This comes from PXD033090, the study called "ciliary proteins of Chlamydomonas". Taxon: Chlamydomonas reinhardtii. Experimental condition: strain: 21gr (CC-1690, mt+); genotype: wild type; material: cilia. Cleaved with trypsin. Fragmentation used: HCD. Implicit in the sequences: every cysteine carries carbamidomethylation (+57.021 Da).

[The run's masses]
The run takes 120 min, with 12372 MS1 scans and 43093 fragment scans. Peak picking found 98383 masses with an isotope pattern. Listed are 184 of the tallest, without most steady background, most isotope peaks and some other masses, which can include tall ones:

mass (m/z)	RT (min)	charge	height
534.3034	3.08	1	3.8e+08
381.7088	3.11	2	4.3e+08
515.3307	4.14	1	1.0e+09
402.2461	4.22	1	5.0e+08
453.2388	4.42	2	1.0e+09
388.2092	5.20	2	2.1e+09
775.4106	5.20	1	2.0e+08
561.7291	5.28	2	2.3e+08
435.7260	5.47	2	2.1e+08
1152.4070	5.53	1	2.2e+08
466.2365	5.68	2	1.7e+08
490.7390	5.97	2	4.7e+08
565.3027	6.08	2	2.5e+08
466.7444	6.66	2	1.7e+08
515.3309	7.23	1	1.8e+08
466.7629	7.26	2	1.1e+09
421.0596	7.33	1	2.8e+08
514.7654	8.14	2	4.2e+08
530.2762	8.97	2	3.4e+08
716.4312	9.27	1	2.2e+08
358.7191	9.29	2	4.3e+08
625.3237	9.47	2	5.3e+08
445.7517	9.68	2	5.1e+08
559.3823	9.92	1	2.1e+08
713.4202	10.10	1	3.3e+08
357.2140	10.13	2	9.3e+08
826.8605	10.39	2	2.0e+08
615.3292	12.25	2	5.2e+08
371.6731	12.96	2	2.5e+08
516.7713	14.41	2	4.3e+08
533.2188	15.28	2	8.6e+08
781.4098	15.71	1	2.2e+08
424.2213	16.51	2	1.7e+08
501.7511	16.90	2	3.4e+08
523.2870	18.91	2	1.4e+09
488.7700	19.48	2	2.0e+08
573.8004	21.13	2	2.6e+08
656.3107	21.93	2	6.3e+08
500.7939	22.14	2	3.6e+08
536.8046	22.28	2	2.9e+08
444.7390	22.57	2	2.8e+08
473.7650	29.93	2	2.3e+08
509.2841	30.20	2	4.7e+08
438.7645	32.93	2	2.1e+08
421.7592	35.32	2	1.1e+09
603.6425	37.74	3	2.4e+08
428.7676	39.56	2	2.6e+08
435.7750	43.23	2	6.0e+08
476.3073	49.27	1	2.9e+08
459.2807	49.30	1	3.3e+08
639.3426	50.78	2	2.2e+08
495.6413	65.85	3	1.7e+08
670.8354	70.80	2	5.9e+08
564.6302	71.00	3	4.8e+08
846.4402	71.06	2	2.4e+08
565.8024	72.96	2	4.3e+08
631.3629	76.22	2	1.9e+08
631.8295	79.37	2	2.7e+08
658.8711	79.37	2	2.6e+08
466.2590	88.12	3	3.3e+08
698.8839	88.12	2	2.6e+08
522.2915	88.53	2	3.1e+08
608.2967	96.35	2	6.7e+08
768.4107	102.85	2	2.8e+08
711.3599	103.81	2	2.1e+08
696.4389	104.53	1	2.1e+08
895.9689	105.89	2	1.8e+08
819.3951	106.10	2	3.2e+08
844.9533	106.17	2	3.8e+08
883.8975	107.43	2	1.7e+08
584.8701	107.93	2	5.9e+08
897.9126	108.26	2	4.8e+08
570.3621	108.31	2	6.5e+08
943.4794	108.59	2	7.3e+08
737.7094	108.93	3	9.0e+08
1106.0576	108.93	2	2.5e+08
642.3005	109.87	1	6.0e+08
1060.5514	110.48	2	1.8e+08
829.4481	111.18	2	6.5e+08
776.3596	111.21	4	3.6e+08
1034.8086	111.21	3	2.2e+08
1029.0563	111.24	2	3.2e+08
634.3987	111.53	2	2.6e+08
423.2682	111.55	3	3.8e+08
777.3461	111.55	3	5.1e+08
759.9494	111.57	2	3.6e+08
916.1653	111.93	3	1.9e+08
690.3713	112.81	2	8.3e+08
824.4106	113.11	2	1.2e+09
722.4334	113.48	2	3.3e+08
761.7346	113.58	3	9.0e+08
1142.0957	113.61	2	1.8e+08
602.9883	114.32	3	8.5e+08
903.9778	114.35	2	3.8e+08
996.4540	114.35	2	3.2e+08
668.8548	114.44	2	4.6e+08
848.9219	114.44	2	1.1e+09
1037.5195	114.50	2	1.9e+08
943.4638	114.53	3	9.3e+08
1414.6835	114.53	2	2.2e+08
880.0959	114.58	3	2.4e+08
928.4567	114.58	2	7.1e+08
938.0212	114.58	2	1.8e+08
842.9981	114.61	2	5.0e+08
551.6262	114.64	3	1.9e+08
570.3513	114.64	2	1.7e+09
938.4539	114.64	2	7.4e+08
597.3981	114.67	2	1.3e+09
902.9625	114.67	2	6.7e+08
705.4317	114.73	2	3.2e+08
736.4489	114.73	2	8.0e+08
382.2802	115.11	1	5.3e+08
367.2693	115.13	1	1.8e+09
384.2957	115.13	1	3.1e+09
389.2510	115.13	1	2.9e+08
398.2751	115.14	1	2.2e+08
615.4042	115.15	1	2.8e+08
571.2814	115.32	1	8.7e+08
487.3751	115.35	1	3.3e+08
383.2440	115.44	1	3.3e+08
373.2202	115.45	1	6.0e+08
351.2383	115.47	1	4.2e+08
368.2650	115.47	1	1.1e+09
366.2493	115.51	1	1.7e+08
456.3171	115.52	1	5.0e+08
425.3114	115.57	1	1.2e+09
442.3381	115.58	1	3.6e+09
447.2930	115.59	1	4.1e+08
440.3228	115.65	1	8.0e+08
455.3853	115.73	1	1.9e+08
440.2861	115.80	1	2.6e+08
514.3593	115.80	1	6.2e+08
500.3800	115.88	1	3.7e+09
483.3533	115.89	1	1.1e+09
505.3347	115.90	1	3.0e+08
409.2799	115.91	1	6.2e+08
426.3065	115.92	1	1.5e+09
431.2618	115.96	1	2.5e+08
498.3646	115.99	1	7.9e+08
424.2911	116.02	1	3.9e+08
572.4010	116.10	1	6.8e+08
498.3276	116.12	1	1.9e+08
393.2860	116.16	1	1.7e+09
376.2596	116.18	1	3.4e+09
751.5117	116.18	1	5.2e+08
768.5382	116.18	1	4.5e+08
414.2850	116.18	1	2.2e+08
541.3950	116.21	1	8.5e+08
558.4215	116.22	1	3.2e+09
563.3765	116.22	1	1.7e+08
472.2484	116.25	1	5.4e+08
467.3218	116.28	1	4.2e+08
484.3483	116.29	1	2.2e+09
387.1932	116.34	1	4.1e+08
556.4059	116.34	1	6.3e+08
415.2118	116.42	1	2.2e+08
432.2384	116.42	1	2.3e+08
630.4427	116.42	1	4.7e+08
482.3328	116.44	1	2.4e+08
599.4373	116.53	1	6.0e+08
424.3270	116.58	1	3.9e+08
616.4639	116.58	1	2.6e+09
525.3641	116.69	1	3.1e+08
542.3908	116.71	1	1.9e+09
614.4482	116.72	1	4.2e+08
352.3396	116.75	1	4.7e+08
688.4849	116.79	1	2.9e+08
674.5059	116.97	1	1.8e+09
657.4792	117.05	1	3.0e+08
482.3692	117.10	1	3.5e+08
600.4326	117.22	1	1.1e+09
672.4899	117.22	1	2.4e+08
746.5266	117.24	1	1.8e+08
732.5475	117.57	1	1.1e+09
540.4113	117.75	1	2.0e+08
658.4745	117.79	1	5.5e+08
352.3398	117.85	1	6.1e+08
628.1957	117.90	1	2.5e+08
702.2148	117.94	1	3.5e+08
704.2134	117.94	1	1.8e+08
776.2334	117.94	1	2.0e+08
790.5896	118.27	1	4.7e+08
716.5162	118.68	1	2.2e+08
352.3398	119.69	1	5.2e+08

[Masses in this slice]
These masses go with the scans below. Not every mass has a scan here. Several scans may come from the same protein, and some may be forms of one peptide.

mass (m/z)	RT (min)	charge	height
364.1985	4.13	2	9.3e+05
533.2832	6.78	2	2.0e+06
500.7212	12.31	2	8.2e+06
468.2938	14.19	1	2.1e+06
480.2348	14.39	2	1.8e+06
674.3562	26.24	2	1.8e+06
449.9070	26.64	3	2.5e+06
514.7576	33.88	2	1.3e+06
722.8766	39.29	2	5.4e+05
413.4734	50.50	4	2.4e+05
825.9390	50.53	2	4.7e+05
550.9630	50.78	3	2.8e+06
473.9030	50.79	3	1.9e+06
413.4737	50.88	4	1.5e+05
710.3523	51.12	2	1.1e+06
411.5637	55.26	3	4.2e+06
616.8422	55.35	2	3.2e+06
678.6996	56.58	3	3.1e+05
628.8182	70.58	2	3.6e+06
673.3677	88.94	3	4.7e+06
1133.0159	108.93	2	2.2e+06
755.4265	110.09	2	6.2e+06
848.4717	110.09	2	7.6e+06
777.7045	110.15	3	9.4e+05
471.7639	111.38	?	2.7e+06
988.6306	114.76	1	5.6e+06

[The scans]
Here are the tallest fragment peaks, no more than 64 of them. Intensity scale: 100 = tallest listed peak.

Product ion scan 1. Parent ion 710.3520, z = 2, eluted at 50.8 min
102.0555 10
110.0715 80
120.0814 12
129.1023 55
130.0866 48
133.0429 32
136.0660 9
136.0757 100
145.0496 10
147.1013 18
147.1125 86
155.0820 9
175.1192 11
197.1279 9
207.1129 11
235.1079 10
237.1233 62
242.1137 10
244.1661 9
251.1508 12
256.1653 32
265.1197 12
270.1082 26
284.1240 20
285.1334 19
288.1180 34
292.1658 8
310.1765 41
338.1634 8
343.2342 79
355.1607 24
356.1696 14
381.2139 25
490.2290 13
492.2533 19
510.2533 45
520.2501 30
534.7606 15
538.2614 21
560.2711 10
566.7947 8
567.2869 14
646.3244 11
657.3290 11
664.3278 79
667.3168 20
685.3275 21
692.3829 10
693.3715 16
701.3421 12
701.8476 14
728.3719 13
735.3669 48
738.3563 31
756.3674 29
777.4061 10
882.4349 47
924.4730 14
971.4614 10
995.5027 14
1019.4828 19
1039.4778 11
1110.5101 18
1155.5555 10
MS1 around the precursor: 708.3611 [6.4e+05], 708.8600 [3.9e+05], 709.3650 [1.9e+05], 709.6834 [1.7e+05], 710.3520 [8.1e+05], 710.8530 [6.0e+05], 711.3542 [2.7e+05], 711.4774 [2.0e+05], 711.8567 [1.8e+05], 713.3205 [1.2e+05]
Fragment assignments: 147.1125 y1 +K, 310.1765 y2 +Y, 381.2139 y3 +A, 510.2533 y4 +E, 567.2869 y5 +G, 664.3278 y6 +P, 735.3669 y7 +A, 882.4349 y8 +F, 1019.4828 y9 +H, 566.7947 y10(2+) +L, 288.1180 b3 +EGT, 538.2614 b5 +LH, 685.3275 b6 +F, 756.3674 b7 +A, 1039.4778 b10 +PGE, 520.2501 b10(2+), 1110.5101 b11 +A, 129.1023 y1-H2O, 130.0866 y1-NH3, 292.1658 y2-H2O, 492.2533 y4-H2O, 646.3244 y6-H2O, 270.1082 b3-H2O, 667.3168 b6-H2O, 738.3563 b7-H2O, 102.0555 a1, 728.3719 a7, 701.3421 parent-H2O(2+), 701.8476 parent-NH3(2+), 155.0820 internal-PG, 207.1129 internal-AY-CO, 235.1079 internal-AY, 251.1508 internal-LH, 284.1240 internal-PGE, 285.1334 internal-HF, 355.1607 internal-APGE, 356.1696 internal-HFA, 110.0715 immonium H, 120.0814 immonium F, 136.0757 immonium Y
First choice: EGTLHFAPGEAYK (secure)

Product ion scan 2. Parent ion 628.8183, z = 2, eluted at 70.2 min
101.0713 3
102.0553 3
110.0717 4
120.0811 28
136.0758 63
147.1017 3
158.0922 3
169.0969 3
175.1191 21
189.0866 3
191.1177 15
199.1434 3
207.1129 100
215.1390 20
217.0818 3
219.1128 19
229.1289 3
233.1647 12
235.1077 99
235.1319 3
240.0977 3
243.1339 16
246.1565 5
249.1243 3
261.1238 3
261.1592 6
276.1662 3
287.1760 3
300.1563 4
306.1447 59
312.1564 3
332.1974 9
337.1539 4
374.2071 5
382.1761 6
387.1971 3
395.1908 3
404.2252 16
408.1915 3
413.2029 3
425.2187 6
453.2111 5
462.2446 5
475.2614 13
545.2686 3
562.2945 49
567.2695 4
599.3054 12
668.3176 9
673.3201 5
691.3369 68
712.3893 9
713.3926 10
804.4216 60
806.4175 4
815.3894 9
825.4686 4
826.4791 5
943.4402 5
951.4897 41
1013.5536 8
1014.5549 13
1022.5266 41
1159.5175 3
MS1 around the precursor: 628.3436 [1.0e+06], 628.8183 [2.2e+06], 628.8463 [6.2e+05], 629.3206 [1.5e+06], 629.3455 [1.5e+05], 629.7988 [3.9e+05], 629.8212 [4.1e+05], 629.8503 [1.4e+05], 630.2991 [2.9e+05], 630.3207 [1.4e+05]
Fragment assignments: 175.1191 y1 +R, 246.1565 y2 +A, 404.2252 y4 +GT, 475.2614 y5 +A, 562.2945 y6 +S, 691.3369 y7 +E, 804.4216 y8 +L, 951.4897 y9 +F, 1022.5266 y10 +A, 235.1077 b2 +AY, 306.1447 b3 +A, 453.2111 b4 +F, 158.0922 y1-NH3, 229.1289 y2-NH3, 387.1971 y4-NH3, 545.2686 y6-NH3, 673.3201 y7-H2O, 207.1129 a2, 425.2187 a4, 189.0866 internal-ES-CO, 191.1177 internal-AF-CO, 215.1390 internal-LE-CO, 217.0818 internal-ES, 219.1128 internal-AF, 233.1647 internal-FL-CO, 243.1339 internal-LE, 261.1592 internal-FL, 332.1974 internal-AFL, 382.1761 internal-YAF, 102.0553 immonium E, 120.0811 immonium F, 136.0758 immonium Y
First choice: AYAFLESAGTAR (secure)

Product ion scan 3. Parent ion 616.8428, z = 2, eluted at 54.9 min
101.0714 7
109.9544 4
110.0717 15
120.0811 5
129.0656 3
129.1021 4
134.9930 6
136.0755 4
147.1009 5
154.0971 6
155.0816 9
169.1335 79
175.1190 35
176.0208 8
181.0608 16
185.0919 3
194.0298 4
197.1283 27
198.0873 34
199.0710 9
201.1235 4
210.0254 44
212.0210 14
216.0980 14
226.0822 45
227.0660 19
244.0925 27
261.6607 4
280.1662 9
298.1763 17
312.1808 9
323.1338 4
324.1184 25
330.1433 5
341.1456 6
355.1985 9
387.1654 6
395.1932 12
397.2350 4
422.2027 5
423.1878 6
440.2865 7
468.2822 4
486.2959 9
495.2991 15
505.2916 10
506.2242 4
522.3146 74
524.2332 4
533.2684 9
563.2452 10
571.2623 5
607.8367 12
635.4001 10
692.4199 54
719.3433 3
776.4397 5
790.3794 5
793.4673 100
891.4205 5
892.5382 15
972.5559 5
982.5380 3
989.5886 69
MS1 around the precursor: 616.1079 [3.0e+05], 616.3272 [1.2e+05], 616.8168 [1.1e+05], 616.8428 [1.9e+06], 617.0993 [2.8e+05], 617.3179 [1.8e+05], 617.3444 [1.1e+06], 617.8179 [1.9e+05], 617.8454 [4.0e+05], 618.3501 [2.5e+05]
Fragment assignments: 175.1190 y1 +R, 312.1808 y2 +H, 522.3146 y4 +PL, 635.4001 y5 +L, 692.4199 y6 +G, 793.4673 y7 +T, 397.2350 y7(2+), 892.5382 y8 +V, 989.5886 y9 +P, 495.2991 y9(2+), 244.0925 b2 +QD, 341.1456 b3 +P, 505.2916 y4-NH3, 776.4397 y7-NH3, 972.5559 y9-NH3, 486.2959 y9-H2O(2+), 226.0822 b2-H2O, 227.0660 b2-NH3, 323.1338 b3-H2O, 324.1184 b3-NH3, 422.2027 b4-H2O, 423.1878 b4-NH3, 524.2332 b5-NH3, 101.0714 a1, 216.0980 a2, 607.8367 parent-H2O(2+), 169.1335 internal-PV-CO, 197.1283 internal-PV, 201.1235 internal-VT, 280.1662 internal-PVT-H2O, 298.1763 internal-PVT, 355.1985 internal-PVTG, 468.2822 internal-PVTGL, 110.0717 immonium H
First choice: QDPVTGLPLHR (secure)

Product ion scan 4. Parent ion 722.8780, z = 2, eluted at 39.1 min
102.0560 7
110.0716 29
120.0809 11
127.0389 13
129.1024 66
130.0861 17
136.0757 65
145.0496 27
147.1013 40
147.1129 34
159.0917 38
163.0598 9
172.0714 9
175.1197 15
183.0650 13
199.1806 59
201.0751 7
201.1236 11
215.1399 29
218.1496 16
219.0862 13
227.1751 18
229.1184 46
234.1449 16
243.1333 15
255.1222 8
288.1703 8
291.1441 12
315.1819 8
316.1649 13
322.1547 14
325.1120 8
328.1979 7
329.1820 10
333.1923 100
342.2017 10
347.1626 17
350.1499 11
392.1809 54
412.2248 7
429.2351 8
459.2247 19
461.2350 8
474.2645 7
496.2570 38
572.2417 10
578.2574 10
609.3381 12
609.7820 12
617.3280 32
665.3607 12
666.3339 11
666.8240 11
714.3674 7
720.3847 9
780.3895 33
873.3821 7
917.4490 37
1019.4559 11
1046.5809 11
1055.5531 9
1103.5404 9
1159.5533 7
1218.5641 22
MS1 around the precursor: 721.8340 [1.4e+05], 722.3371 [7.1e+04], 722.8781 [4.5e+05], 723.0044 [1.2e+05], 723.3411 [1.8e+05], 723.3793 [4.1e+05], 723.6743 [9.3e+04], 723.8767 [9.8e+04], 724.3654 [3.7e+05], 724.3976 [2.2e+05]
Fragment assignments: 147.1129 y1 +K, 218.1496 y2 +A, 461.2350 y4 +DQ, 617.3280 y6 +GV, 780.3895 y7 +Y, 917.4490 y8 +H, 459.2247 y8(2+), 1103.5404 y10 +SV, 1218.5641 y11 +D, 609.7820 y11(2+), 666.3339 y12(2+) +I, 227.1751 b2 +II, 342.2017 b3 +D, 429.2351 b4 +S, 665.3607 b6 +VH, 129.1024 y1-H2O, 130.0861 y1-NH3, 201.1236 y2-NH3, 328.1979 y3-H2O, 329.1820 y3-NH3, 199.1806 a2, 714.3674 parent-NH3(2+), 110.0716 immonium H, 136.0757 immonium Y
First choice: IIDSVHYGVDQAK (secure)

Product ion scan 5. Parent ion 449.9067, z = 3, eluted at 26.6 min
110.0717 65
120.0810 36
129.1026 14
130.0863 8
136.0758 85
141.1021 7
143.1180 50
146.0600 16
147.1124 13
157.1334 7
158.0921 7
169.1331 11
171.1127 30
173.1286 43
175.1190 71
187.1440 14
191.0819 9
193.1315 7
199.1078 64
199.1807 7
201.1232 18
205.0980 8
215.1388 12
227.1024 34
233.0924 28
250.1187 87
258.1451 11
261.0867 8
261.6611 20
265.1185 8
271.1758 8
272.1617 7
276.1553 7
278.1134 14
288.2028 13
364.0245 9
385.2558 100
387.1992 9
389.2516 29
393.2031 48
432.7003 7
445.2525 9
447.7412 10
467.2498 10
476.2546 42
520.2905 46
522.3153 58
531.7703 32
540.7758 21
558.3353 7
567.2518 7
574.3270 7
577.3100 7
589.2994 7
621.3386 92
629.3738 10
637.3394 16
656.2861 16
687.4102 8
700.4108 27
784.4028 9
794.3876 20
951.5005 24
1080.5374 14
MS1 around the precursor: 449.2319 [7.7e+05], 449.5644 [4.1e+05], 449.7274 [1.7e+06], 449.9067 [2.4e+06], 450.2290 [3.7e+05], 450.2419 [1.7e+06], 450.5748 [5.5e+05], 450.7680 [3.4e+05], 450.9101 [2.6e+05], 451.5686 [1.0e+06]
Fragment assignments: 175.1190 y1 +R, 288.2028 y2 +L, 385.2558 y3 +P, 193.1315 y3(2+), 522.3153 y4 +H, 261.6611 y4(2+), 637.3394 y5 +D, 447.7412 y8(2+) +GSL, 951.5005 y9 +G, 476.2546 y9(2+), 1080.5374 y10 +E, 540.7758 y10(2+), 589.2994 y11(2+) +P, 393.2031 y11(3+), 171.1127 b2 +VA, 158.0921 y1-NH3, 271.1758 y2-NH3, 467.2498 y9-H2O(2+), 531.7703 y10-H2O(2+), 143.1180 a2, 258.1451 internal-GSL, 110.0717 immonium H
First choice: VAPEGGSLDHPLR (secure)
Probable second peptide in the scan: NYTMTIR [z=2] - 278.1134 b2, 389.2516 y3, 520.2905 y4, 621.3386 y5, 784.4028 y6

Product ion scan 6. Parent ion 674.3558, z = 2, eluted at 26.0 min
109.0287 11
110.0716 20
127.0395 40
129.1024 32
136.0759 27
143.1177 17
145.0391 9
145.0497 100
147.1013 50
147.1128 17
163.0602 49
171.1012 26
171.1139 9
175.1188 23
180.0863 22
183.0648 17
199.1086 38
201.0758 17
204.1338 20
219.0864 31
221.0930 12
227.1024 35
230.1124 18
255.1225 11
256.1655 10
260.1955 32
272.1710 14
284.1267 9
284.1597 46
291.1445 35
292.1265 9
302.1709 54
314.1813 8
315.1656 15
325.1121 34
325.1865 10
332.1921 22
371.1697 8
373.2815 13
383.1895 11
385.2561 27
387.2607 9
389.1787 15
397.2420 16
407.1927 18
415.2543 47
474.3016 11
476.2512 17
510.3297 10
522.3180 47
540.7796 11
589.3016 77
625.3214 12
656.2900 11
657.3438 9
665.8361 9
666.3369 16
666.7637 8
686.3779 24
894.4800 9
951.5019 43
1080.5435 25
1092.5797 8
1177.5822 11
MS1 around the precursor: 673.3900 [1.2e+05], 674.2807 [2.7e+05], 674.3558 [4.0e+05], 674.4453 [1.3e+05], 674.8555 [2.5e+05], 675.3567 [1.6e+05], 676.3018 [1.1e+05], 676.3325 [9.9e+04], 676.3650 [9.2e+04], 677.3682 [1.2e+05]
The same neutral mass as scan 5, in a different charge state. Recurring here: that scan's y1, y3, y4, y9, y9(2+), y10, y10(2+) and y11(2+).
Fragment assignments: 175.1188 y1 +R, 385.2561 y3 +PL, 522.3180 y4 +H, 894.4800 y8, 951.5019 y9 +G, 476.2512 y9(2+), 1080.5435 y10 +E, 540.7796 y10(2+), 589.3016 y11(2+) +P, 171.1139 b2 +VA, 143.1177 a2, 665.8361 parent-NH3(2+), 284.1267 internal-PEG, 315.1656 internal-GGSL, 110.0716 immonium H
First choice: VAPEGGSLDHPLR (secure)

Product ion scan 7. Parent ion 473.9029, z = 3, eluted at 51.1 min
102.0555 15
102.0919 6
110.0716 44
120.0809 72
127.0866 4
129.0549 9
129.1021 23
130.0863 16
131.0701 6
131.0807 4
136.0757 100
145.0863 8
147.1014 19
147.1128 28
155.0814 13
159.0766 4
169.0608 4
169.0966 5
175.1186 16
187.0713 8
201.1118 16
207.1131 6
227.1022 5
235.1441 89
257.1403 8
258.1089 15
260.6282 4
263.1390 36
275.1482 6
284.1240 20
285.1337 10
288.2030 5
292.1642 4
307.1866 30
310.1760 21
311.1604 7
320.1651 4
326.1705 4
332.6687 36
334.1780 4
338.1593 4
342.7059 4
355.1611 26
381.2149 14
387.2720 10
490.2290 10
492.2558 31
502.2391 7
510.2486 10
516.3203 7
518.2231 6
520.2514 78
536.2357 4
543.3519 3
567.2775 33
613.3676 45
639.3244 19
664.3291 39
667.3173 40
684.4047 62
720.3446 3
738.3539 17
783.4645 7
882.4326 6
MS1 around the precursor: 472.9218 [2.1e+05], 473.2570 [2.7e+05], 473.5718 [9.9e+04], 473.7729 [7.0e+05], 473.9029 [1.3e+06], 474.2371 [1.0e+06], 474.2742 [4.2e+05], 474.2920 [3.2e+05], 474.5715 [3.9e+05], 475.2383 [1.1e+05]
Same neutral mass as scan 1, at another charge and at about the same time. Recurring here: that scan's b10(2+), y1, y2, y3, y5, y6 and y8.
Fragment assignments: 147.1128 y1 +K, 310.1760 y2 +Y, 381.2149 y3 +A, 567.2775 y5 +GE, 664.3291 y6 +P, 332.6687 y6(2+), 882.4326 y8 +FA, 187.0713 b2 +EG, 520.2514 b10(2+), 129.1021 y1-H2O, 130.0863 y1-NH3, 292.1642 y2-H2O, 169.0608 b2-H2O, 260.6282 b5-H2O(2+), 667.3173 b6-H2O, 738.3539 b7-H2O, 102.0555 a1, 159.0766 a2, 127.0866 internal-PG-CO, 155.0814 internal-PG, 169.0966 internal-AP, 257.1403 internal-HF-CO, 258.1089 internal-GEA, 284.1240 internal-PGE, 285.1337 internal-HF, 355.1611 internal-APGE, 518.2231 internal-PGEAY, 110.0716 immonium H, 120.0809 immonium F, 136.0757 immonium Y
First choice: EGTLHFAPGEAYK (secure)

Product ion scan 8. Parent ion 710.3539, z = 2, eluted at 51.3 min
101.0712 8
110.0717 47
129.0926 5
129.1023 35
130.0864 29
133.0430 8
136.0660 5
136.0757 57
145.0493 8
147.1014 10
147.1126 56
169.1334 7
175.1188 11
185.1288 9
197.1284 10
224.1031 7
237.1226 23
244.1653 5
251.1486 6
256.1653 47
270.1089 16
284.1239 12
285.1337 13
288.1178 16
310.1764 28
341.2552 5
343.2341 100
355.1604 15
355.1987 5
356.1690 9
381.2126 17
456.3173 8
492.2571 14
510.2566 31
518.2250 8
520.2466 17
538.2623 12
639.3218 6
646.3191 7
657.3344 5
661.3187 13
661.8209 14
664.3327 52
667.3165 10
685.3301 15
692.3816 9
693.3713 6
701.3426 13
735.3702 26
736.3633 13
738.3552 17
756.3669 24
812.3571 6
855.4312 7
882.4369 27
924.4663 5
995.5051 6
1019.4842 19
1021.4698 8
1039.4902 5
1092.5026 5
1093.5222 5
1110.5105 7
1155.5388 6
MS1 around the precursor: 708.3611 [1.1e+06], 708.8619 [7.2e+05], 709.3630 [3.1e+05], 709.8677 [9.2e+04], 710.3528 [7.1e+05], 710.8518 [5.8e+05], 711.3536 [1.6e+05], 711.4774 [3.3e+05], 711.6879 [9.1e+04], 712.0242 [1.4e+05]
Same precursor as scan 1. Recurring here: that scan's y1, y2, y3, y4, y6, y7, y8 and y9.
Fragment assignments: 147.1126 y1 +K, 310.1764 y2 +Y, 381.2126 y3 +A, 510.2566 y4 +E, 664.3327 y6 +PG, 735.3702 y7 +A, 882.4369 y8 +F, 1019.4842 y9 +H, 288.1178 b3 +EGT, 538.2623 b5 +LH, 685.3301 b6 +F, 756.3669 b7 +A, 1039.4902 b10 +PGE, 520.2466 b10(2+), 1110.5105 b11 +A, 129.1023 y1-H2O, 130.0864 y1-NH3, 646.3191 y6-H2O, 270.1089 b3-H2O, 667.3165 b6-H2O, 738.3552 b7-H2O, 1021.4698 b10-H2O, 1092.5026 b11-H2O, 657.3344 a6, 701.3426 parent-H2O(2+), 251.1486 internal-LH, 284.1239 internal-PGE, 285.1337 internal-HF, 355.1604 internal-APGE, 356.1690 internal-HFA, 518.2250 internal-PGEAY, 110.0717 immonium H, 136.0757 immonium Y
First choice: EGTLHFAPGEAYK (secure)

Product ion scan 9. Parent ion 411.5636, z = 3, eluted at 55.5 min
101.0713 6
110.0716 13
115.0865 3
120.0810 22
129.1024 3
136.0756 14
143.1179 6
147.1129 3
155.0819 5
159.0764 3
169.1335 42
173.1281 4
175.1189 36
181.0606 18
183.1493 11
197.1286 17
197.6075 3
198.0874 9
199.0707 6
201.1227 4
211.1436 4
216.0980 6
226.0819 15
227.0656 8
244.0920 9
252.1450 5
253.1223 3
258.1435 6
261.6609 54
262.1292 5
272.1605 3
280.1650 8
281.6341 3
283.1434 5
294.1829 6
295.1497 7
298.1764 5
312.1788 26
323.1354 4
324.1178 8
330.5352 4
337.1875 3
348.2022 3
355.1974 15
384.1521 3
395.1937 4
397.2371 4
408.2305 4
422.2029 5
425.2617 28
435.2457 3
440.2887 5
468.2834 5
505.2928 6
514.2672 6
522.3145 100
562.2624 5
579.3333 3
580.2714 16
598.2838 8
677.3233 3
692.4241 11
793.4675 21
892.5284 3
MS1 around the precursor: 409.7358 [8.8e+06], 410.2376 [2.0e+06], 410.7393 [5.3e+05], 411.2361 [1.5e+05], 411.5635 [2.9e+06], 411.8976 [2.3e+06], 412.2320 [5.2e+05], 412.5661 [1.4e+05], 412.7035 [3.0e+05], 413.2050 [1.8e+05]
Same neutral mass as scan 3, at another charge. The peaks in common include scan 3's b2, y1, y2, y4, y6, y7, y7(2+) and y8.
Fragment assignments: 175.1189 y1 +R, 312.1788 y2 +H, 425.2617 y3 +L, 522.3145 y4 +P, 261.6609 y4(2+), 692.4241 y6 +GL, 793.4675 y7 +T, 397.2371 y7(2+), 892.5284 y8 +V, 330.5352 y9(3+) +P, 244.0920 b2 +QD, 598.2838 b6, 295.1497 y2-NH3, 408.2305 y3-NH3, 505.2928 y4-NH3, 226.0819 b2-H2O, 227.0656 b2-NH3, 323.1354 b3-H2O, 324.1178 b3-NH3, 422.2029 b4-H2O, 580.2714 b6-H2O, 101.0713 a1, 216.0980 a2, 159.0764 internal-TG, 169.1335 internal-PV-CO, 173.1281 internal-VT-CO, 183.1493 internal-LP-CO, 197.1286 internal-PV, 201.1227 internal-VT, 211.1436 internal-LP, 258.1435 internal-VTG, 272.1605 internal-TGL, 280.1650 internal-PVT-H2O, 298.1764 internal-PVT, 348.2022 internal-PLH, 355.1974 internal-PVTG, 468.2834 internal-PVTGL, 110.0716 immonium H
First choice: QDPVTGLPLHR (secure)

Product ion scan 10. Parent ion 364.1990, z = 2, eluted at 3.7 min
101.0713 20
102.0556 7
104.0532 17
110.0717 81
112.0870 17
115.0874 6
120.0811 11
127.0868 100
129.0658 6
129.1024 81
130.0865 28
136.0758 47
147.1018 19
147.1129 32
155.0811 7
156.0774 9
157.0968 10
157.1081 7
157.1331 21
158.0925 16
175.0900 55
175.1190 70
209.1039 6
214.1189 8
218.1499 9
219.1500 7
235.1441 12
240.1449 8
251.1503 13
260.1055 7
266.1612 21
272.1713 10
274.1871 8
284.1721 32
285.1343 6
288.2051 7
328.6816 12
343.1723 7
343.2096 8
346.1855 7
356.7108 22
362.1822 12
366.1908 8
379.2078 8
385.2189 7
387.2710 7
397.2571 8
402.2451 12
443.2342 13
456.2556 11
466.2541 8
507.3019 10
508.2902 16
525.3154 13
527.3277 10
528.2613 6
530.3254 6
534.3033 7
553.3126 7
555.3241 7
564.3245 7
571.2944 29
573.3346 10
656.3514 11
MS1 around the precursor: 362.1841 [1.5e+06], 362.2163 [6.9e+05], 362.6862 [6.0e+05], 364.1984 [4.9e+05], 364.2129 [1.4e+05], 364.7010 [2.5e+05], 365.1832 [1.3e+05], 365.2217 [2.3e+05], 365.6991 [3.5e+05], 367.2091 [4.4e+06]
Fragment assignments: 175.1190 y1 +R, 272.1713 y2 +P, 343.2096 y3 +A, 571.2944 y6 +GGN, 157.1081 y1-H2O, 158.0925 y1-NH3, 112.0870 immonium R-NH3
First choice: RGGNAPR (outside chance); or RGPAGGGR (outside chance); or GVGAGPGGR (outside chance)
Different peptides fit this precursor.

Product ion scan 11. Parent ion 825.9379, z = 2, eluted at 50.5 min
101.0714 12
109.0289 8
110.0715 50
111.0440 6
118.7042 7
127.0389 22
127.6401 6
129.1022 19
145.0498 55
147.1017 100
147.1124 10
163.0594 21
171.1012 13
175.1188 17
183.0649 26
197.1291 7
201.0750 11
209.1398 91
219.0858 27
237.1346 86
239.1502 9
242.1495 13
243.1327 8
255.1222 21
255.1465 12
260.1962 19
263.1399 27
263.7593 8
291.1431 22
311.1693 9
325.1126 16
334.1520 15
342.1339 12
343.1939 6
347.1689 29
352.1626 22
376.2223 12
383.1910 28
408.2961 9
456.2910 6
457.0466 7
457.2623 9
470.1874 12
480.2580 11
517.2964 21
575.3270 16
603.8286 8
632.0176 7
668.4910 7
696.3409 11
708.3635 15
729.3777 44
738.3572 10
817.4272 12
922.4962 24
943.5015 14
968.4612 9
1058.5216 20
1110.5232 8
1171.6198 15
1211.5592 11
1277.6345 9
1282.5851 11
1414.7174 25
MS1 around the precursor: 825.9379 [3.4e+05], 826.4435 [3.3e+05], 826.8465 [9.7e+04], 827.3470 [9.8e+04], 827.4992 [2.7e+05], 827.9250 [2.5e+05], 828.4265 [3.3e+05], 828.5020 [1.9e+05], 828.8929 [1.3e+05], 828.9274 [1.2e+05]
Fragment assignments: 147.1124 y1 +K, 260.1962 y2 +L, 517.2964 y4 +EQ, 729.3777 y6 +PD, 943.5015 y8 +TL, 1058.5216 y9 +D, 1171.6198 y10 +L, 1414.7174 y12 +DK, 237.1346 b2 +HV, 352.1626 b3 +D, 480.2580 b4 +K, 708.3635 b6 +LD, 922.4962 b8 +TL, 696.3409 b12(2+), 129.1022 y1-H2O, 334.1520 b3-H2O, 575.3270 b5-H2O, 209.1398 a2, 817.4272 parent-NH3(2+), 242.1495 internal-QL, 343.1939 internal-VDK, 470.1874 internal-PDEQ, 101.0714 immonium Q, 110.0715 immonium H
First choice: HVDKLDTLPDEQLK (secure)

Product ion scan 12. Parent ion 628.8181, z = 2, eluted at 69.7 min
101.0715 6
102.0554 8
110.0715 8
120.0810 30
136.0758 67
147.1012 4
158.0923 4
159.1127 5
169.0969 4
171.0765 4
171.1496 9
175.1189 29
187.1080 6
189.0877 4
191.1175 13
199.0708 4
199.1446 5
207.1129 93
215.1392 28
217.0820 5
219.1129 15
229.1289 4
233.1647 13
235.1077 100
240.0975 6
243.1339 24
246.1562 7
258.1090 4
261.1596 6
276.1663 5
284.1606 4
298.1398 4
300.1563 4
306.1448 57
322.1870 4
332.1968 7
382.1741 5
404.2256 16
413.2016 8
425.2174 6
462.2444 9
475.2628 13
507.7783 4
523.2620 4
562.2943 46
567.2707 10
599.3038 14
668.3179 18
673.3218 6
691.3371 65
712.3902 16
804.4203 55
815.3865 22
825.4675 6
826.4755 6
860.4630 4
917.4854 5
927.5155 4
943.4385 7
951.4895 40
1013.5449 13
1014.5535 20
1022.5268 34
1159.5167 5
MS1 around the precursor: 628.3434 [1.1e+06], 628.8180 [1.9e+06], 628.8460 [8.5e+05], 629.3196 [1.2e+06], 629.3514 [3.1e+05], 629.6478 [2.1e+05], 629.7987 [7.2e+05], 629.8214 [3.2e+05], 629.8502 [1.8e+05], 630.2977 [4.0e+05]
Same precursor as scan 2. Recurring here: scan 2's y2, y4, y5, y6, y7, y8, y9 and y10.
Fragment assignments: 175.1189 y1 +R, 246.1562 y2 +A, 404.2256 y4 +GT, 475.2628 y5 +A, 562.2943 y6 +S, 691.3371 y7 +E, 804.4203 y8 +L, 951.4895 y9 +F, 1022.5268 y10 +A, 235.1077 b2 +AY, 306.1448 b3 +A, 158.0923 y1-NH3, 229.1289 y2-NH3, 673.3218 y7-H2O, 207.1129 a2, 189.0877 internal-ES-CO, 191.1175 internal-AF-CO, 199.0708 internal-ES-H2O, 217.0820 internal-ES, 219.1129 internal-AF, 233.1647 internal-FL-CO, 261.1596 internal-FL, 332.1968 internal-AFL, 382.1741 internal-YAF, 102.0554 immonium E, 120.0810 immonium F, 136.0758 immonium Y
First choice: AYAFLESAGTAR (secure)
Probable second peptide in the scan: LESTIIHWTR [z=2] - 243.1339 b2, 276.1663 y2, 462.2444 y3, 599.3038 y4, 712.3902 y5, 825.4675 y6

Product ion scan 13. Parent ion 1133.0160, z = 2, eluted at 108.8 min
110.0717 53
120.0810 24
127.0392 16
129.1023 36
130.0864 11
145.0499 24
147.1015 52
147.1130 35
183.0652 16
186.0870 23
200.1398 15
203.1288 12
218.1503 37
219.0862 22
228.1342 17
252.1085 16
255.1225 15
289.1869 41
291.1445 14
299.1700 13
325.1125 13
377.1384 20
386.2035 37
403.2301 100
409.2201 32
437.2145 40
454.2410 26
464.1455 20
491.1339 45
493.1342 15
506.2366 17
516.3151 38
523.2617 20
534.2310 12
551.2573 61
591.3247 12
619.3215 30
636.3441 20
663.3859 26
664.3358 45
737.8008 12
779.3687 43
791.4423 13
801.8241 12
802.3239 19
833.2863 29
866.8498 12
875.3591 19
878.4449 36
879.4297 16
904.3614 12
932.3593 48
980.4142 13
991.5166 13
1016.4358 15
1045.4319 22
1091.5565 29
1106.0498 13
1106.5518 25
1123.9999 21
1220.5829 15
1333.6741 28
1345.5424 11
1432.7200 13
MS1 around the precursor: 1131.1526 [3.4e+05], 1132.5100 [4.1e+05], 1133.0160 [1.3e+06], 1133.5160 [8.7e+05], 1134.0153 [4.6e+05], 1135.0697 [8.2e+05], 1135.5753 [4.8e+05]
Fragment assignments: no assignments
First choice: no confident match

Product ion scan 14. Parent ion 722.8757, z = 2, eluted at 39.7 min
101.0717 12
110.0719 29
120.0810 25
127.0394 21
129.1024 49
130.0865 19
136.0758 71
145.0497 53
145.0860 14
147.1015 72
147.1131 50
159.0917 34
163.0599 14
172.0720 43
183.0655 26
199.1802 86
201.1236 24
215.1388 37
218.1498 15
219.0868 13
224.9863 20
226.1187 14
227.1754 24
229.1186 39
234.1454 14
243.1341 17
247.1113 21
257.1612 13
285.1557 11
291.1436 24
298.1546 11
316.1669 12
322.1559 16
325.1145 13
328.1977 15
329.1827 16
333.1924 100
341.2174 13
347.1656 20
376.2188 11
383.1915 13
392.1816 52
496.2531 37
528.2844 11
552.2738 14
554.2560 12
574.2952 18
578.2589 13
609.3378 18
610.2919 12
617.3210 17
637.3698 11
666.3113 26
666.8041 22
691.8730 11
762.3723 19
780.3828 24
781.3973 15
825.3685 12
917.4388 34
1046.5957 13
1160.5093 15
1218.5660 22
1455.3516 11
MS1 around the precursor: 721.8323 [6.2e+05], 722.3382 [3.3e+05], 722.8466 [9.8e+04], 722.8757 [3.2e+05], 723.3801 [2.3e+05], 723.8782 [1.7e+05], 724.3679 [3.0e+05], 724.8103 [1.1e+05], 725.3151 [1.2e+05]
Same precursor as scan 4. The peaks in common include scan 4's b2, y1, y2, y6, y7, y8 and y11.
Fragment assignments: 147.1131 y1 +K, 218.1498 y2 +A, 617.3210 y6, 780.3828 y7 +Y, 917.4388 y8 +H, 552.2738 y10(2+) +SV, 1218.5660 y11 +D, 227.1754 b2 +II, 129.1024 y1-H2O, 130.0865 y1-NH3, 201.1236 y2-NH3, 328.1977 y3-H2O, 329.1827 y3-NH3, 762.3723 y7-H2O, 199.1802 a2, 101.0717 immonium Q, 110.0719 immonium H, 136.0758 immonium Y
First choice: IIDSVHYGVDQAK (secure)

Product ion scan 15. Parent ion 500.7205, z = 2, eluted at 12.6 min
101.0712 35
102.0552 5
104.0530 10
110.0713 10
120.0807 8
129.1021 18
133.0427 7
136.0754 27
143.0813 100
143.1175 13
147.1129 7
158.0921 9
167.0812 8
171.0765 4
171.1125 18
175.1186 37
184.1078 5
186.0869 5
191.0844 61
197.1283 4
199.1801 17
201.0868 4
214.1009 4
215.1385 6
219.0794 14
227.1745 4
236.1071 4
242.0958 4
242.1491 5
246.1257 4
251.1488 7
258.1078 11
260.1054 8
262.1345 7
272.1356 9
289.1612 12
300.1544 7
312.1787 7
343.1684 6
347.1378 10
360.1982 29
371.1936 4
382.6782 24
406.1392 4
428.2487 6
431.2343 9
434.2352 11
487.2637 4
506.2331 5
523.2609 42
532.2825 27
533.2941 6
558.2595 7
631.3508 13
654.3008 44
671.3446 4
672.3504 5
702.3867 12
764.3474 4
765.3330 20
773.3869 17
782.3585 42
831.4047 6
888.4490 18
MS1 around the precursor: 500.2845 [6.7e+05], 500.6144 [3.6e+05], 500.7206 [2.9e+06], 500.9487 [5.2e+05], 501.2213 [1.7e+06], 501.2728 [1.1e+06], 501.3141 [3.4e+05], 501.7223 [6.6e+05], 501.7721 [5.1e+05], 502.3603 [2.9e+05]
Fragment assignments: 175.1186 y1 +R, 289.1612 y2 +N, 360.1982 y3 +A, 523.2609 y4 +Y, 262.1345 y4(2+), 654.3008 y5 +M, 782.3585 y6 +Q, 219.0794 b2 +SM, 347.1378 b3 +Q, 158.0921 y1-NH3, 272.1356 y2-NH3, 343.1684 y3-NH3, 506.2331 y4-NH3, 765.3330 y6-NH3, 191.0844 a2, 186.0869 internal-AN, 260.1054 internal-MQ, 101.0712 immonium Q, 104.0530 immonium M, 136.0754 immonium Y
First choice: SMQMYANR (secure)

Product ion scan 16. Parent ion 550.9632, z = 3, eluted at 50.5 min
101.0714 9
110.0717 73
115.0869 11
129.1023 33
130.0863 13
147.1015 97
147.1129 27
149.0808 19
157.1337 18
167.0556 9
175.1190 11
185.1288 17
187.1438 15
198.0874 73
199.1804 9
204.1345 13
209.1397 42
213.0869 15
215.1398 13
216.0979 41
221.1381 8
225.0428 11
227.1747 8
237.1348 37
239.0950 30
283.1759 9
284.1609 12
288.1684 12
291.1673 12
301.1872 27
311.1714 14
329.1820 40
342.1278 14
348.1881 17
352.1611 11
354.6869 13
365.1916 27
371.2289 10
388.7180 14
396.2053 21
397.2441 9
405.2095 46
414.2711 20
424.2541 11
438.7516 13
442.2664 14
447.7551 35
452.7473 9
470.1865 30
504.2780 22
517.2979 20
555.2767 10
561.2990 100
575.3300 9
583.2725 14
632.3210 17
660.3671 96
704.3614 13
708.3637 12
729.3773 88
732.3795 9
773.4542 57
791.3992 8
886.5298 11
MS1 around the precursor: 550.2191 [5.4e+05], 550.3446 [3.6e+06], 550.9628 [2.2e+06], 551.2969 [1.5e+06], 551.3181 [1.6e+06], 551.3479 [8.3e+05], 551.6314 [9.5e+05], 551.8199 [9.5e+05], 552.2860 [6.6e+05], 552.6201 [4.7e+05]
The same neutral mass as scan 11, in a different charge state and at about the same time. Shared peaks include that scan's b2, b3, b6, y1, y4 and y6.
Fragment assignments: 147.1129 y1 +K, 517.2979 y4 +EQL, 632.3210 y5 +D, 729.3773 y6 +P, 365.1916 y6(2+), 237.1348 b2 +HV, 352.1611 b3 +D, 708.3637 b6 +KLD, 354.6869 b6(2+), 405.2095 b7(2+) +T, 129.1023 y1-H2O, 130.0863 y1-NH3, 371.2289 y3-NH3, 575.3300 b5-H2O, 288.1684 b5-H2O(2+), 791.3992 b7-H2O, 396.2053 b7-H2O(2+), 452.7473 b8-H2O(2+), 209.1397 a2, 342.1278 internal-PDE, 470.1865 internal-PDEQ, 583.2725 internal-PDEQL, 101.0714 immonium Q, 110.0717 immonium H
First choice: HVDKLDTLPDEQLK (secure)

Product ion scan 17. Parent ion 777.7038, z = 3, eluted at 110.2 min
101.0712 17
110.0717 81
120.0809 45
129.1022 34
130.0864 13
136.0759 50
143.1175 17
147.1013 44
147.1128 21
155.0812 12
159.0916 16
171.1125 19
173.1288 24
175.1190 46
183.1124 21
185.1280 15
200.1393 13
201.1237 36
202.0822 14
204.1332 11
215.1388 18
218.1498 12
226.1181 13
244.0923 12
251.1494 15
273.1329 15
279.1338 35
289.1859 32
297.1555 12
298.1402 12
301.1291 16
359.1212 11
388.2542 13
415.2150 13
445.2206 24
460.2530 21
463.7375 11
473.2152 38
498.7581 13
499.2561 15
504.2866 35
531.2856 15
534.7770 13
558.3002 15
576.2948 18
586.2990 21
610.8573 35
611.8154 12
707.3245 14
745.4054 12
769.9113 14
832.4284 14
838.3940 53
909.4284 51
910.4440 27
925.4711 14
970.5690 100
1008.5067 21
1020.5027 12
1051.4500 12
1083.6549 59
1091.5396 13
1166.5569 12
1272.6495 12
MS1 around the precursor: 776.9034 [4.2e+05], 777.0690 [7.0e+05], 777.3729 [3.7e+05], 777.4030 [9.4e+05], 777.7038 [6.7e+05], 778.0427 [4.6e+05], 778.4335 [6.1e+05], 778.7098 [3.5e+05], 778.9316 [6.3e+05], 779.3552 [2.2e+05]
Fragment assignments: 147.1128 y1 +K, 218.1498 y2 +A, 289.1859 y3 +A, 388.2542 y4 +V, 838.3940 y8, 909.4284 y9 +A, 1008.5067 y10 +V, 1166.5569 y12 +SA, 201.1237 b2 +VT, 415.2150 b4 +VD, 707.3245 b6 +YE, 1051.4500 b9 +TQD, 129.1022 y1-H2O, 130.0864 y1-NH3, 200.1393 y2-H2O, 183.1124 b2-H2O, 173.1288 a2, 244.0923 internal-AGD, 359.1212 internal-AGDD, 101.0712 immonium Q, 136.0759 immonium Y
First choice: VTVDYETQDLSAVAGDDYVAAK with an M+1 precursor (favoured); or VTVDYETQ[+0.9840]DLSAVAGDDYVAAK (outside chance)
The 1 Da shift has two readings: isotope or deamidation.

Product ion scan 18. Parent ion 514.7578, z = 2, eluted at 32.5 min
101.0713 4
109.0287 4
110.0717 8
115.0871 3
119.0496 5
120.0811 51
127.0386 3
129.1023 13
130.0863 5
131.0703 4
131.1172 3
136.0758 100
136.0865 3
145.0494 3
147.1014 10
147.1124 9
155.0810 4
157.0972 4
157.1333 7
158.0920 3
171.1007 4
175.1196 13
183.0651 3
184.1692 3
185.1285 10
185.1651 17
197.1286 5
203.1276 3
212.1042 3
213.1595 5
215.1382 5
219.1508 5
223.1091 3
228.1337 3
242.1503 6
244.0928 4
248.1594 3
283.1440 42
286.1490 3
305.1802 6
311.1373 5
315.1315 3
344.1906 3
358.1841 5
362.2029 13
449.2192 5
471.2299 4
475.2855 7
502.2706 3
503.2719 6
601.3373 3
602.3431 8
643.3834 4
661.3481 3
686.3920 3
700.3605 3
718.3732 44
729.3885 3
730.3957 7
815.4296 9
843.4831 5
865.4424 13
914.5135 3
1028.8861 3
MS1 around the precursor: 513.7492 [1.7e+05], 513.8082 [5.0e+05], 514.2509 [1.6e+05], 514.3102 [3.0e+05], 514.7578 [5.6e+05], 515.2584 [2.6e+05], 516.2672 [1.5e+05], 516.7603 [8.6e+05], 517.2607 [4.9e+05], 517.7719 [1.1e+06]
Fragment assignments: 147.1124 y1 +K, 248.1594 y2 +T, 305.1802 y3 +G, 362.2029 y4 +G, 475.2855 y5 +L, 661.3481 y7 +GE, 718.3732 y8 +G, 865.4424 y9 +F, 311.1373 b2 +YF, 129.1023 y1-H2O, 130.0863 y1-NH3, 344.1906 y4-H2O, 700.3605 y8-H2O, 283.1440 a2, 228.1337 internal-LGG, 244.0928 internal-GGE, 120.0811 immonium F, 136.0758 immonium Y
First choice: YFGGELGGTK (secure)

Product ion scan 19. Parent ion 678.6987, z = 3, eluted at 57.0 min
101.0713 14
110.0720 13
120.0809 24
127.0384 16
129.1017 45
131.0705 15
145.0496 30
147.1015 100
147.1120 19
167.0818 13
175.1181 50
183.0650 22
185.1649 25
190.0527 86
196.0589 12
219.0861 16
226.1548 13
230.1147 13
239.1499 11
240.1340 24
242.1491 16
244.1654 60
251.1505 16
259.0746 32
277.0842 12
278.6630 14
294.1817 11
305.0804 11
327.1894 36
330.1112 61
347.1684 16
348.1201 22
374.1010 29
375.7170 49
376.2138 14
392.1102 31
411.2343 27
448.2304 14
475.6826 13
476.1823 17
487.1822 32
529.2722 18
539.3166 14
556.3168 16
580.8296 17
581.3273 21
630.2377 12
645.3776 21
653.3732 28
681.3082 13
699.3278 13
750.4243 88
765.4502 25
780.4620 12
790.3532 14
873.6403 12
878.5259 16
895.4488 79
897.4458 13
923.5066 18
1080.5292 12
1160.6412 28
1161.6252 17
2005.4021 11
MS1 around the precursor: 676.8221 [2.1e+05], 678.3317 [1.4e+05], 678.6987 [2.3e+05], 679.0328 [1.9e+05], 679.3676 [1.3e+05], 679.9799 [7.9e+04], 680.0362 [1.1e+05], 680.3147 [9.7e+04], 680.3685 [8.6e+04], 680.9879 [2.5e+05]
Fragment assignments: 175.1181 y1 +R, 556.3168 y5, 278.6630 y5(2+), 653.3732 y6 +P, 327.1894 y6(2+), 750.4243 y7 +P, 375.7170 y7(2+), 878.5259 y8 +K, 1160.6412 y11 +PGQ, 580.8296 y11(2+), 765.4502 y14(2+) +LQK, 190.0527 b1 +[+42.0106]-M[+15.9949], 305.0804 b2 +D, 392.1102 b3 +S, 374.1010 b3-H2O, 487.1822 b4-H2O, 277.0842 a2, 294.1817 internal-PPV, 411.2343 internal-QKPG, 101.0713 immonium Q, 581.3273 y11(2+) M+1
First choice: [+42.0106]-M[+15.9949]DSLLQKPGQKPPPVQGR (secure)

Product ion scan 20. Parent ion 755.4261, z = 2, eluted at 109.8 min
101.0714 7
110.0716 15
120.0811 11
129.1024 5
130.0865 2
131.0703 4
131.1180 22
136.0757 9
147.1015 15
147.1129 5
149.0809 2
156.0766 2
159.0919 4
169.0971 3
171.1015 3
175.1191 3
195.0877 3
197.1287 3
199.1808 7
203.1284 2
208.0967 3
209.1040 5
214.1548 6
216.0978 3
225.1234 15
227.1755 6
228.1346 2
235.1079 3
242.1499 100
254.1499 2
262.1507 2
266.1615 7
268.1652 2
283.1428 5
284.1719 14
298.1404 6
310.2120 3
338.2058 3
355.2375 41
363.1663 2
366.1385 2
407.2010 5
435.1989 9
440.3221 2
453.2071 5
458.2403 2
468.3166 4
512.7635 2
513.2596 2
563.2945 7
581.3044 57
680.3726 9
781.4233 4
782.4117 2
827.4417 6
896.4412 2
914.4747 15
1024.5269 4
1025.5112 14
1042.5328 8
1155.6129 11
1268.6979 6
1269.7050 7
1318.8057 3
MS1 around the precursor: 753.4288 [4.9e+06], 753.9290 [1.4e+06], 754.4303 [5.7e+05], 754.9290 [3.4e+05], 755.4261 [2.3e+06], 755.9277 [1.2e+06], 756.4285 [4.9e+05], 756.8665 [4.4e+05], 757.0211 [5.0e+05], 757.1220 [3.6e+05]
Fragment assignments: 147.1129 y1 +K, 284.1719 y2 +H, 581.3044 y5 +PEA, 680.3726 y6 +V, 827.4417 y7 +F, 914.4747 y8 +S, 1042.5328 y9 +Q, 1155.6129 y10 +L, 1268.6979 y11 +L, 242.1499 b2 +LQ, 355.2375 b3 +L, 468.3166 b4 +L, 129.1024 y1-H2O, 130.0865 y1-NH3, 266.1615 y2-H2O, 563.2945 y5-H2O, 1024.5269 y9-H2O, 1025.5112 y9-NH3, 512.7635 y9-H2O(2+), 513.2596 y9-NH3(2+), 225.1234 b2-NH3, 338.2058 b3-NH3, 214.1548 a2, 440.3221 a4, 197.1287 internal-VP, 199.1808 internal-LL-CO, 209.1040 internal-AH, 216.0978 internal-QS, 227.1755 internal-LL, 235.1079 internal-SF, 298.1404 internal-PEA, 363.1663 internal-QSF, 435.1989 internal-PEAH, 101.0714 immonium Q, 110.0716 immonium H, 120.0811 immonium F, 1269.7050 y11 M+1
First choice: LQLLQSFVPEAHK (secure)

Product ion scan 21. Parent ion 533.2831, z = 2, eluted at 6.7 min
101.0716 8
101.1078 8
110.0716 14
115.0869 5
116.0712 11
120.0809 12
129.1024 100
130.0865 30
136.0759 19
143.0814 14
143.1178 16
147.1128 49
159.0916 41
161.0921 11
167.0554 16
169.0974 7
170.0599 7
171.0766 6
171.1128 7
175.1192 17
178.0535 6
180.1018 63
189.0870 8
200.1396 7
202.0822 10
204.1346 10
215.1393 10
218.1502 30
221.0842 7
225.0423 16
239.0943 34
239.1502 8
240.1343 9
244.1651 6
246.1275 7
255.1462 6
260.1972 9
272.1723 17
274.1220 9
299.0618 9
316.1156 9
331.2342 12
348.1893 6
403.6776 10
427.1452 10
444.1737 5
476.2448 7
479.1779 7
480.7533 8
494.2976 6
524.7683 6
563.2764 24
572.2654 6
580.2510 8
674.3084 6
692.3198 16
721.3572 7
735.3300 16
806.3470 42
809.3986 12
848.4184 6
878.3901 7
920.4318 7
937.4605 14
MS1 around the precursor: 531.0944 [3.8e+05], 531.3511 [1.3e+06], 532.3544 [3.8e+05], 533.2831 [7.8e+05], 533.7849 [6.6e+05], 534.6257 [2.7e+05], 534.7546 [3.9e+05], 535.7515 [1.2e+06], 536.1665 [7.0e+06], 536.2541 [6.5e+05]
Fragment assignments: 147.1128 y1 +K, 218.1502 y2 +A, 331.2342 y3 +L, 494.2976 y4 +Y, 809.3986 y7 +DEA, 937.4605 y8 +Q, 572.2654 b5, 735.3300 b6 +Y, 848.4184 b7 +L, 129.1024 y1-H2O, 130.0865 y1-NH3, 200.1396 y2-H2O, 920.4318 y8-NH3, 239.1502 b2-H2O, 240.1343 b2-NH3, 101.1078 a1, 524.7683 parent-NH3(2+), 316.1156 internal-DEA, 348.1893 internal-AYL, 444.1737 internal-QDEA, 479.1779 internal-DEAY, 101.0716 immonium Q, 136.0759 immonium Y
First choice: KQDEAYLAK (secure)

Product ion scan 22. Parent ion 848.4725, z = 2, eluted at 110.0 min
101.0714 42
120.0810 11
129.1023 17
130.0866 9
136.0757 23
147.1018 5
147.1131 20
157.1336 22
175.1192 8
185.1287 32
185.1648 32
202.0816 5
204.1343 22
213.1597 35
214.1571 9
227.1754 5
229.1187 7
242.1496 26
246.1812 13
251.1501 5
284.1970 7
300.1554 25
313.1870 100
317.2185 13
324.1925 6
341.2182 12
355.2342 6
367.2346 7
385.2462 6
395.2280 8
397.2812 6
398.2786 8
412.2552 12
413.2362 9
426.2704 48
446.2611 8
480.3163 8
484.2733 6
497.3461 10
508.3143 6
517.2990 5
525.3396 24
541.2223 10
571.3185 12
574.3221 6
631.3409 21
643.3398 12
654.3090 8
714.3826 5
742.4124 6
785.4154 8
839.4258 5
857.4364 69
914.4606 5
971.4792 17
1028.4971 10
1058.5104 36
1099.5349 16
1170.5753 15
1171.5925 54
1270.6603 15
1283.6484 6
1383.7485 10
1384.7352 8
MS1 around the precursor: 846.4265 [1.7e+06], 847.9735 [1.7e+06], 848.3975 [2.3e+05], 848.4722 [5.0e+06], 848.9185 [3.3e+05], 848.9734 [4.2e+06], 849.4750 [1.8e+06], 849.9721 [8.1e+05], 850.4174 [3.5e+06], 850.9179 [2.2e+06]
Fragment assignments: 147.1131 y1 +K, 204.1343 y2 +G, 317.2185 y3 +L, 446.2611 y4 +E, 517.2990 y5 +A, 574.3221 y6 +G, 631.3409 y7 +G, 857.4364 y9 +PE, 971.4792 y10 +N, 1058.5104 y11 +S, 1171.5925 y12 +L, 1270.6603 y13 +V, 1383.7485 y14 +L, 185.1287 b2 +AL, 313.1870 b3 +Q, 426.2704 b4 +L, 525.3396 b5 +V, 129.1023 y1-H2O, 130.0866 y1-NH3, 839.4258 y9-H2O, 508.3143 b5-NH3, 157.1336 a2, 398.2786 a4, 497.3461 a5, 185.1648 internal-LV-CO, 202.0816 internal-SN, 213.1597 internal-LV, 214.1571 internal-LQ-CO, 242.1496 internal-LQ, 341.2182 internal-QLV, 355.2342 internal-LQL, 541.2223 internal-PEGGAE, 101.0714 immonium Q
First choice: ALQLVLSNPEGGAELGK (secure)
Probable second peptide in the scan: IADLLAANEAAPELER [z=2] - 175.1192 y1, 300.1554 b3, 413.2362 b4, 643.3398 y5, 714.3826 y6, 785.4154 y7, 914.4606 y8, 1028.4971 y9, 1099.5349 y10, 1170.5753 y11

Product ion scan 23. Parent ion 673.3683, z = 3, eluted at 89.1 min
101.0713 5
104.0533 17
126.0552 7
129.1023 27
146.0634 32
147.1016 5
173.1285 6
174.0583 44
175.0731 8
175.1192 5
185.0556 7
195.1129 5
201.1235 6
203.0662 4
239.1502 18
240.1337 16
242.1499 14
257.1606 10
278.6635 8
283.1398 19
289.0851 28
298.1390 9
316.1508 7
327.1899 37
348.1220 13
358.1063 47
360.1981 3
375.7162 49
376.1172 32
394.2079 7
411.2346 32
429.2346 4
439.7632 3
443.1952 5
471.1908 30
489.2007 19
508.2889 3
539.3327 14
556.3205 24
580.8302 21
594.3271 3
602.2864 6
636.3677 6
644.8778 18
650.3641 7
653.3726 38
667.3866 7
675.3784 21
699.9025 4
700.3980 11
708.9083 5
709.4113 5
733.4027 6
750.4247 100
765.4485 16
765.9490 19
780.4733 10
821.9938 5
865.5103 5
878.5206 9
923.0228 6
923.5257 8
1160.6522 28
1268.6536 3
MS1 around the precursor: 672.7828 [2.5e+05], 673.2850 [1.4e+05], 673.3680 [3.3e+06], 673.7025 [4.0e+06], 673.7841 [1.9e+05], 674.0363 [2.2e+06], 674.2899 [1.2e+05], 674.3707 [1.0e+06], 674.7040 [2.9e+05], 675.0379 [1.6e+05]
Relative to scan 19, the neutral mass is about 15.99 Da lighter. The peaks in common include that scan's y6, y6(2+), y7, y7(2+), y8, y11, y11(2+) and y14(2+). Moved by the same mass: that scan's b1 to 174.0583, b2 to 289.0851, b3 to 376.1172.
Fragment assignments: 175.1192 y1 +R, 360.1981 y3 +QG, 556.3205 y5 +PV, 278.6635 y5(2+), 653.3726 y6 +P, 327.1899 y6(2+), 750.4247 y7 +P, 375.7162 y7(2+), 878.5206 y8 +K, 439.7632 y8(2+), 1160.6522 y11 +PGQ, 580.8302 y11(2+), 644.8778 y12(2+) +K, 708.9083 y13(2+) +Q, 765.4485 y14(2+) +L, 821.9938 y15(2+) +L, 865.5103 y16(2+) +S, 923.0228 y17(2+) +D, 174.0583 b1 +[+42.0106]-M, 289.0851 b2 +D, 376.1172 b3 +S, 489.2007 b4 +L, 602.2864 b5 +L, 733.4027 y7-NH3, 636.3677 y12-NH3(2+), 700.3980 y13-NH3(2+), 358.1063 b3-H2O, 471.1908 b4-H2O, 146.0634 a1, 348.1220 a3, 173.1285 internal-SL-CO, 175.0731 internal-DS-CO, 185.0556 internal-DS-H2O, 195.1129 internal-PP, 201.1235 internal-SL, 203.0662 internal-DS, 242.1499 internal-LQ, 257.1606 internal-QK, 283.1398 internal-PGQ, 298.1390 internal-DSL-H2O, 316.1508 internal-DSL, 411.2346 internal-QKPG, 429.2346 internal-DSLL, 508.2889 internal-PGQKP, 101.0713 immonium Q, 104.0533 immonium M, 709.4113 y13(2+) M+1, 765.9490 y14(2+) M+1, 923.5257 y17(2+) M+1
First choice: [+42.0106]-MDSLLQKPGQKPPPVQGR (secure)

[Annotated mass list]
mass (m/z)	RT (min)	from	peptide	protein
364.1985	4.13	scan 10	RGGNAPR (only a guess)	-
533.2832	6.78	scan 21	KQDEAYLAK	EF-hand domain-containing protein (A0A2K3E6Z0)
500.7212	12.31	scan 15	SMQMYANR	EF-hand domain-containing protein (A0A2K3E6Z0)
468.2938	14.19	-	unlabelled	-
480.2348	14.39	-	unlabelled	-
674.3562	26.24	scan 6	VAPEGGSLDHPLR	Calx-beta domain-containing protein (A0A2K3D8M1)
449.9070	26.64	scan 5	VAPEGGSLDHPLR	Calx-beta domain-containing protein (A0A2K3D8M1)
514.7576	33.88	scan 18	YFGGELGGTK	Calx-beta domain-containing protein (A0A2K3D8M1)
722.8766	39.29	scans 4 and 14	IIDSVHYGVDQAK	EF-hand domain-containing protein (A0A2K3E6Z0)
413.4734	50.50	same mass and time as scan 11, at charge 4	HVDKLDTLPDEQLK	EF-hand domain-containing protein (A0A2K3E6Z0)
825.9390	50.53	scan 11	HVDKLDTLPDEQLK	EF-hand domain-containing protein (A0A2K3E6Z0)
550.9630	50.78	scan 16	HVDKLDTLPDEQLK	EF-hand domain-containing protein (A0A2K3E6Z0)
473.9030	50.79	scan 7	EGTLHFAPGEAYK	Calx-beta domain-containing protein (A0A2K3D8M1)
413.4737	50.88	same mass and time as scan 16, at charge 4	HVDKLDTLPDEQLK	EF-hand domain-containing protein (A0A2K3E6Z0)
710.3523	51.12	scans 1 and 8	EGTLHFAPGEAYK	Calx-beta domain-containing protein (A0A2K3D8M1)
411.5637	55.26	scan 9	QDPVTGLPLHR	EF-hand domain-containing protein (A0A2K3E6Z0)
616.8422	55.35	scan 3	QDPVTGLPLHR	EF-hand domain-containing protein (A0A2K3E6Z0)
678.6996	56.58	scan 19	[+42.0106]-M[+15.9949]DSLLQKPGQKPPPVQGR	EF-hand domain-containing protein (A0A2K3E6Z0)
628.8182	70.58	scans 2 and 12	AYAFLESAGTAR	Calx-beta domain-containing protein (A0A2K3D8M1)
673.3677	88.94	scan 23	[+42.0106]-MDSLLQKPGQKPPPVQGR	EF-hand domain-containing protein (A0A2K3E6Z0)
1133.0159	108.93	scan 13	unlabelled	-
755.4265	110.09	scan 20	LQLLQSFVPEAHK	Calx-beta domain-containing protein (A0A2K3D8M1)
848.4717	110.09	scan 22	ALQLVLSNPEGGAELGK	Calx-beta domain-containing protein (A0A2K3D8M1)
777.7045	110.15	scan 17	VTVDYETQDLSAVAGDDYVAAK with an M+1 precursor (uncertain)	Calx-beta domain-containing protein (A0A2K3D8M1)
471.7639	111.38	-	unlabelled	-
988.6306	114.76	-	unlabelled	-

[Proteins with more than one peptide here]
- Scans 1, 2, 5, 6, 7, 8, 12, 17, 18, 20 and 22: 7 peptides of Calx-beta domain-containing protein (CHLRE_11g479600v5, A0A2K3D8M1). These scans cover residues 301-312, 318-330, 350-362, 449-470, 486-515 and 758-767 of its 796 residues.
- Scans 3, 4, 9, 11, 14, 15, 16, 19, 21 and 23: 6 peptides of EF-hand domain-containing protein (CHLRE_01g034550v5, A0A2K3E6Z0). These scans cover residues 1-41, 67-90 and 113-120 of its 176 residues.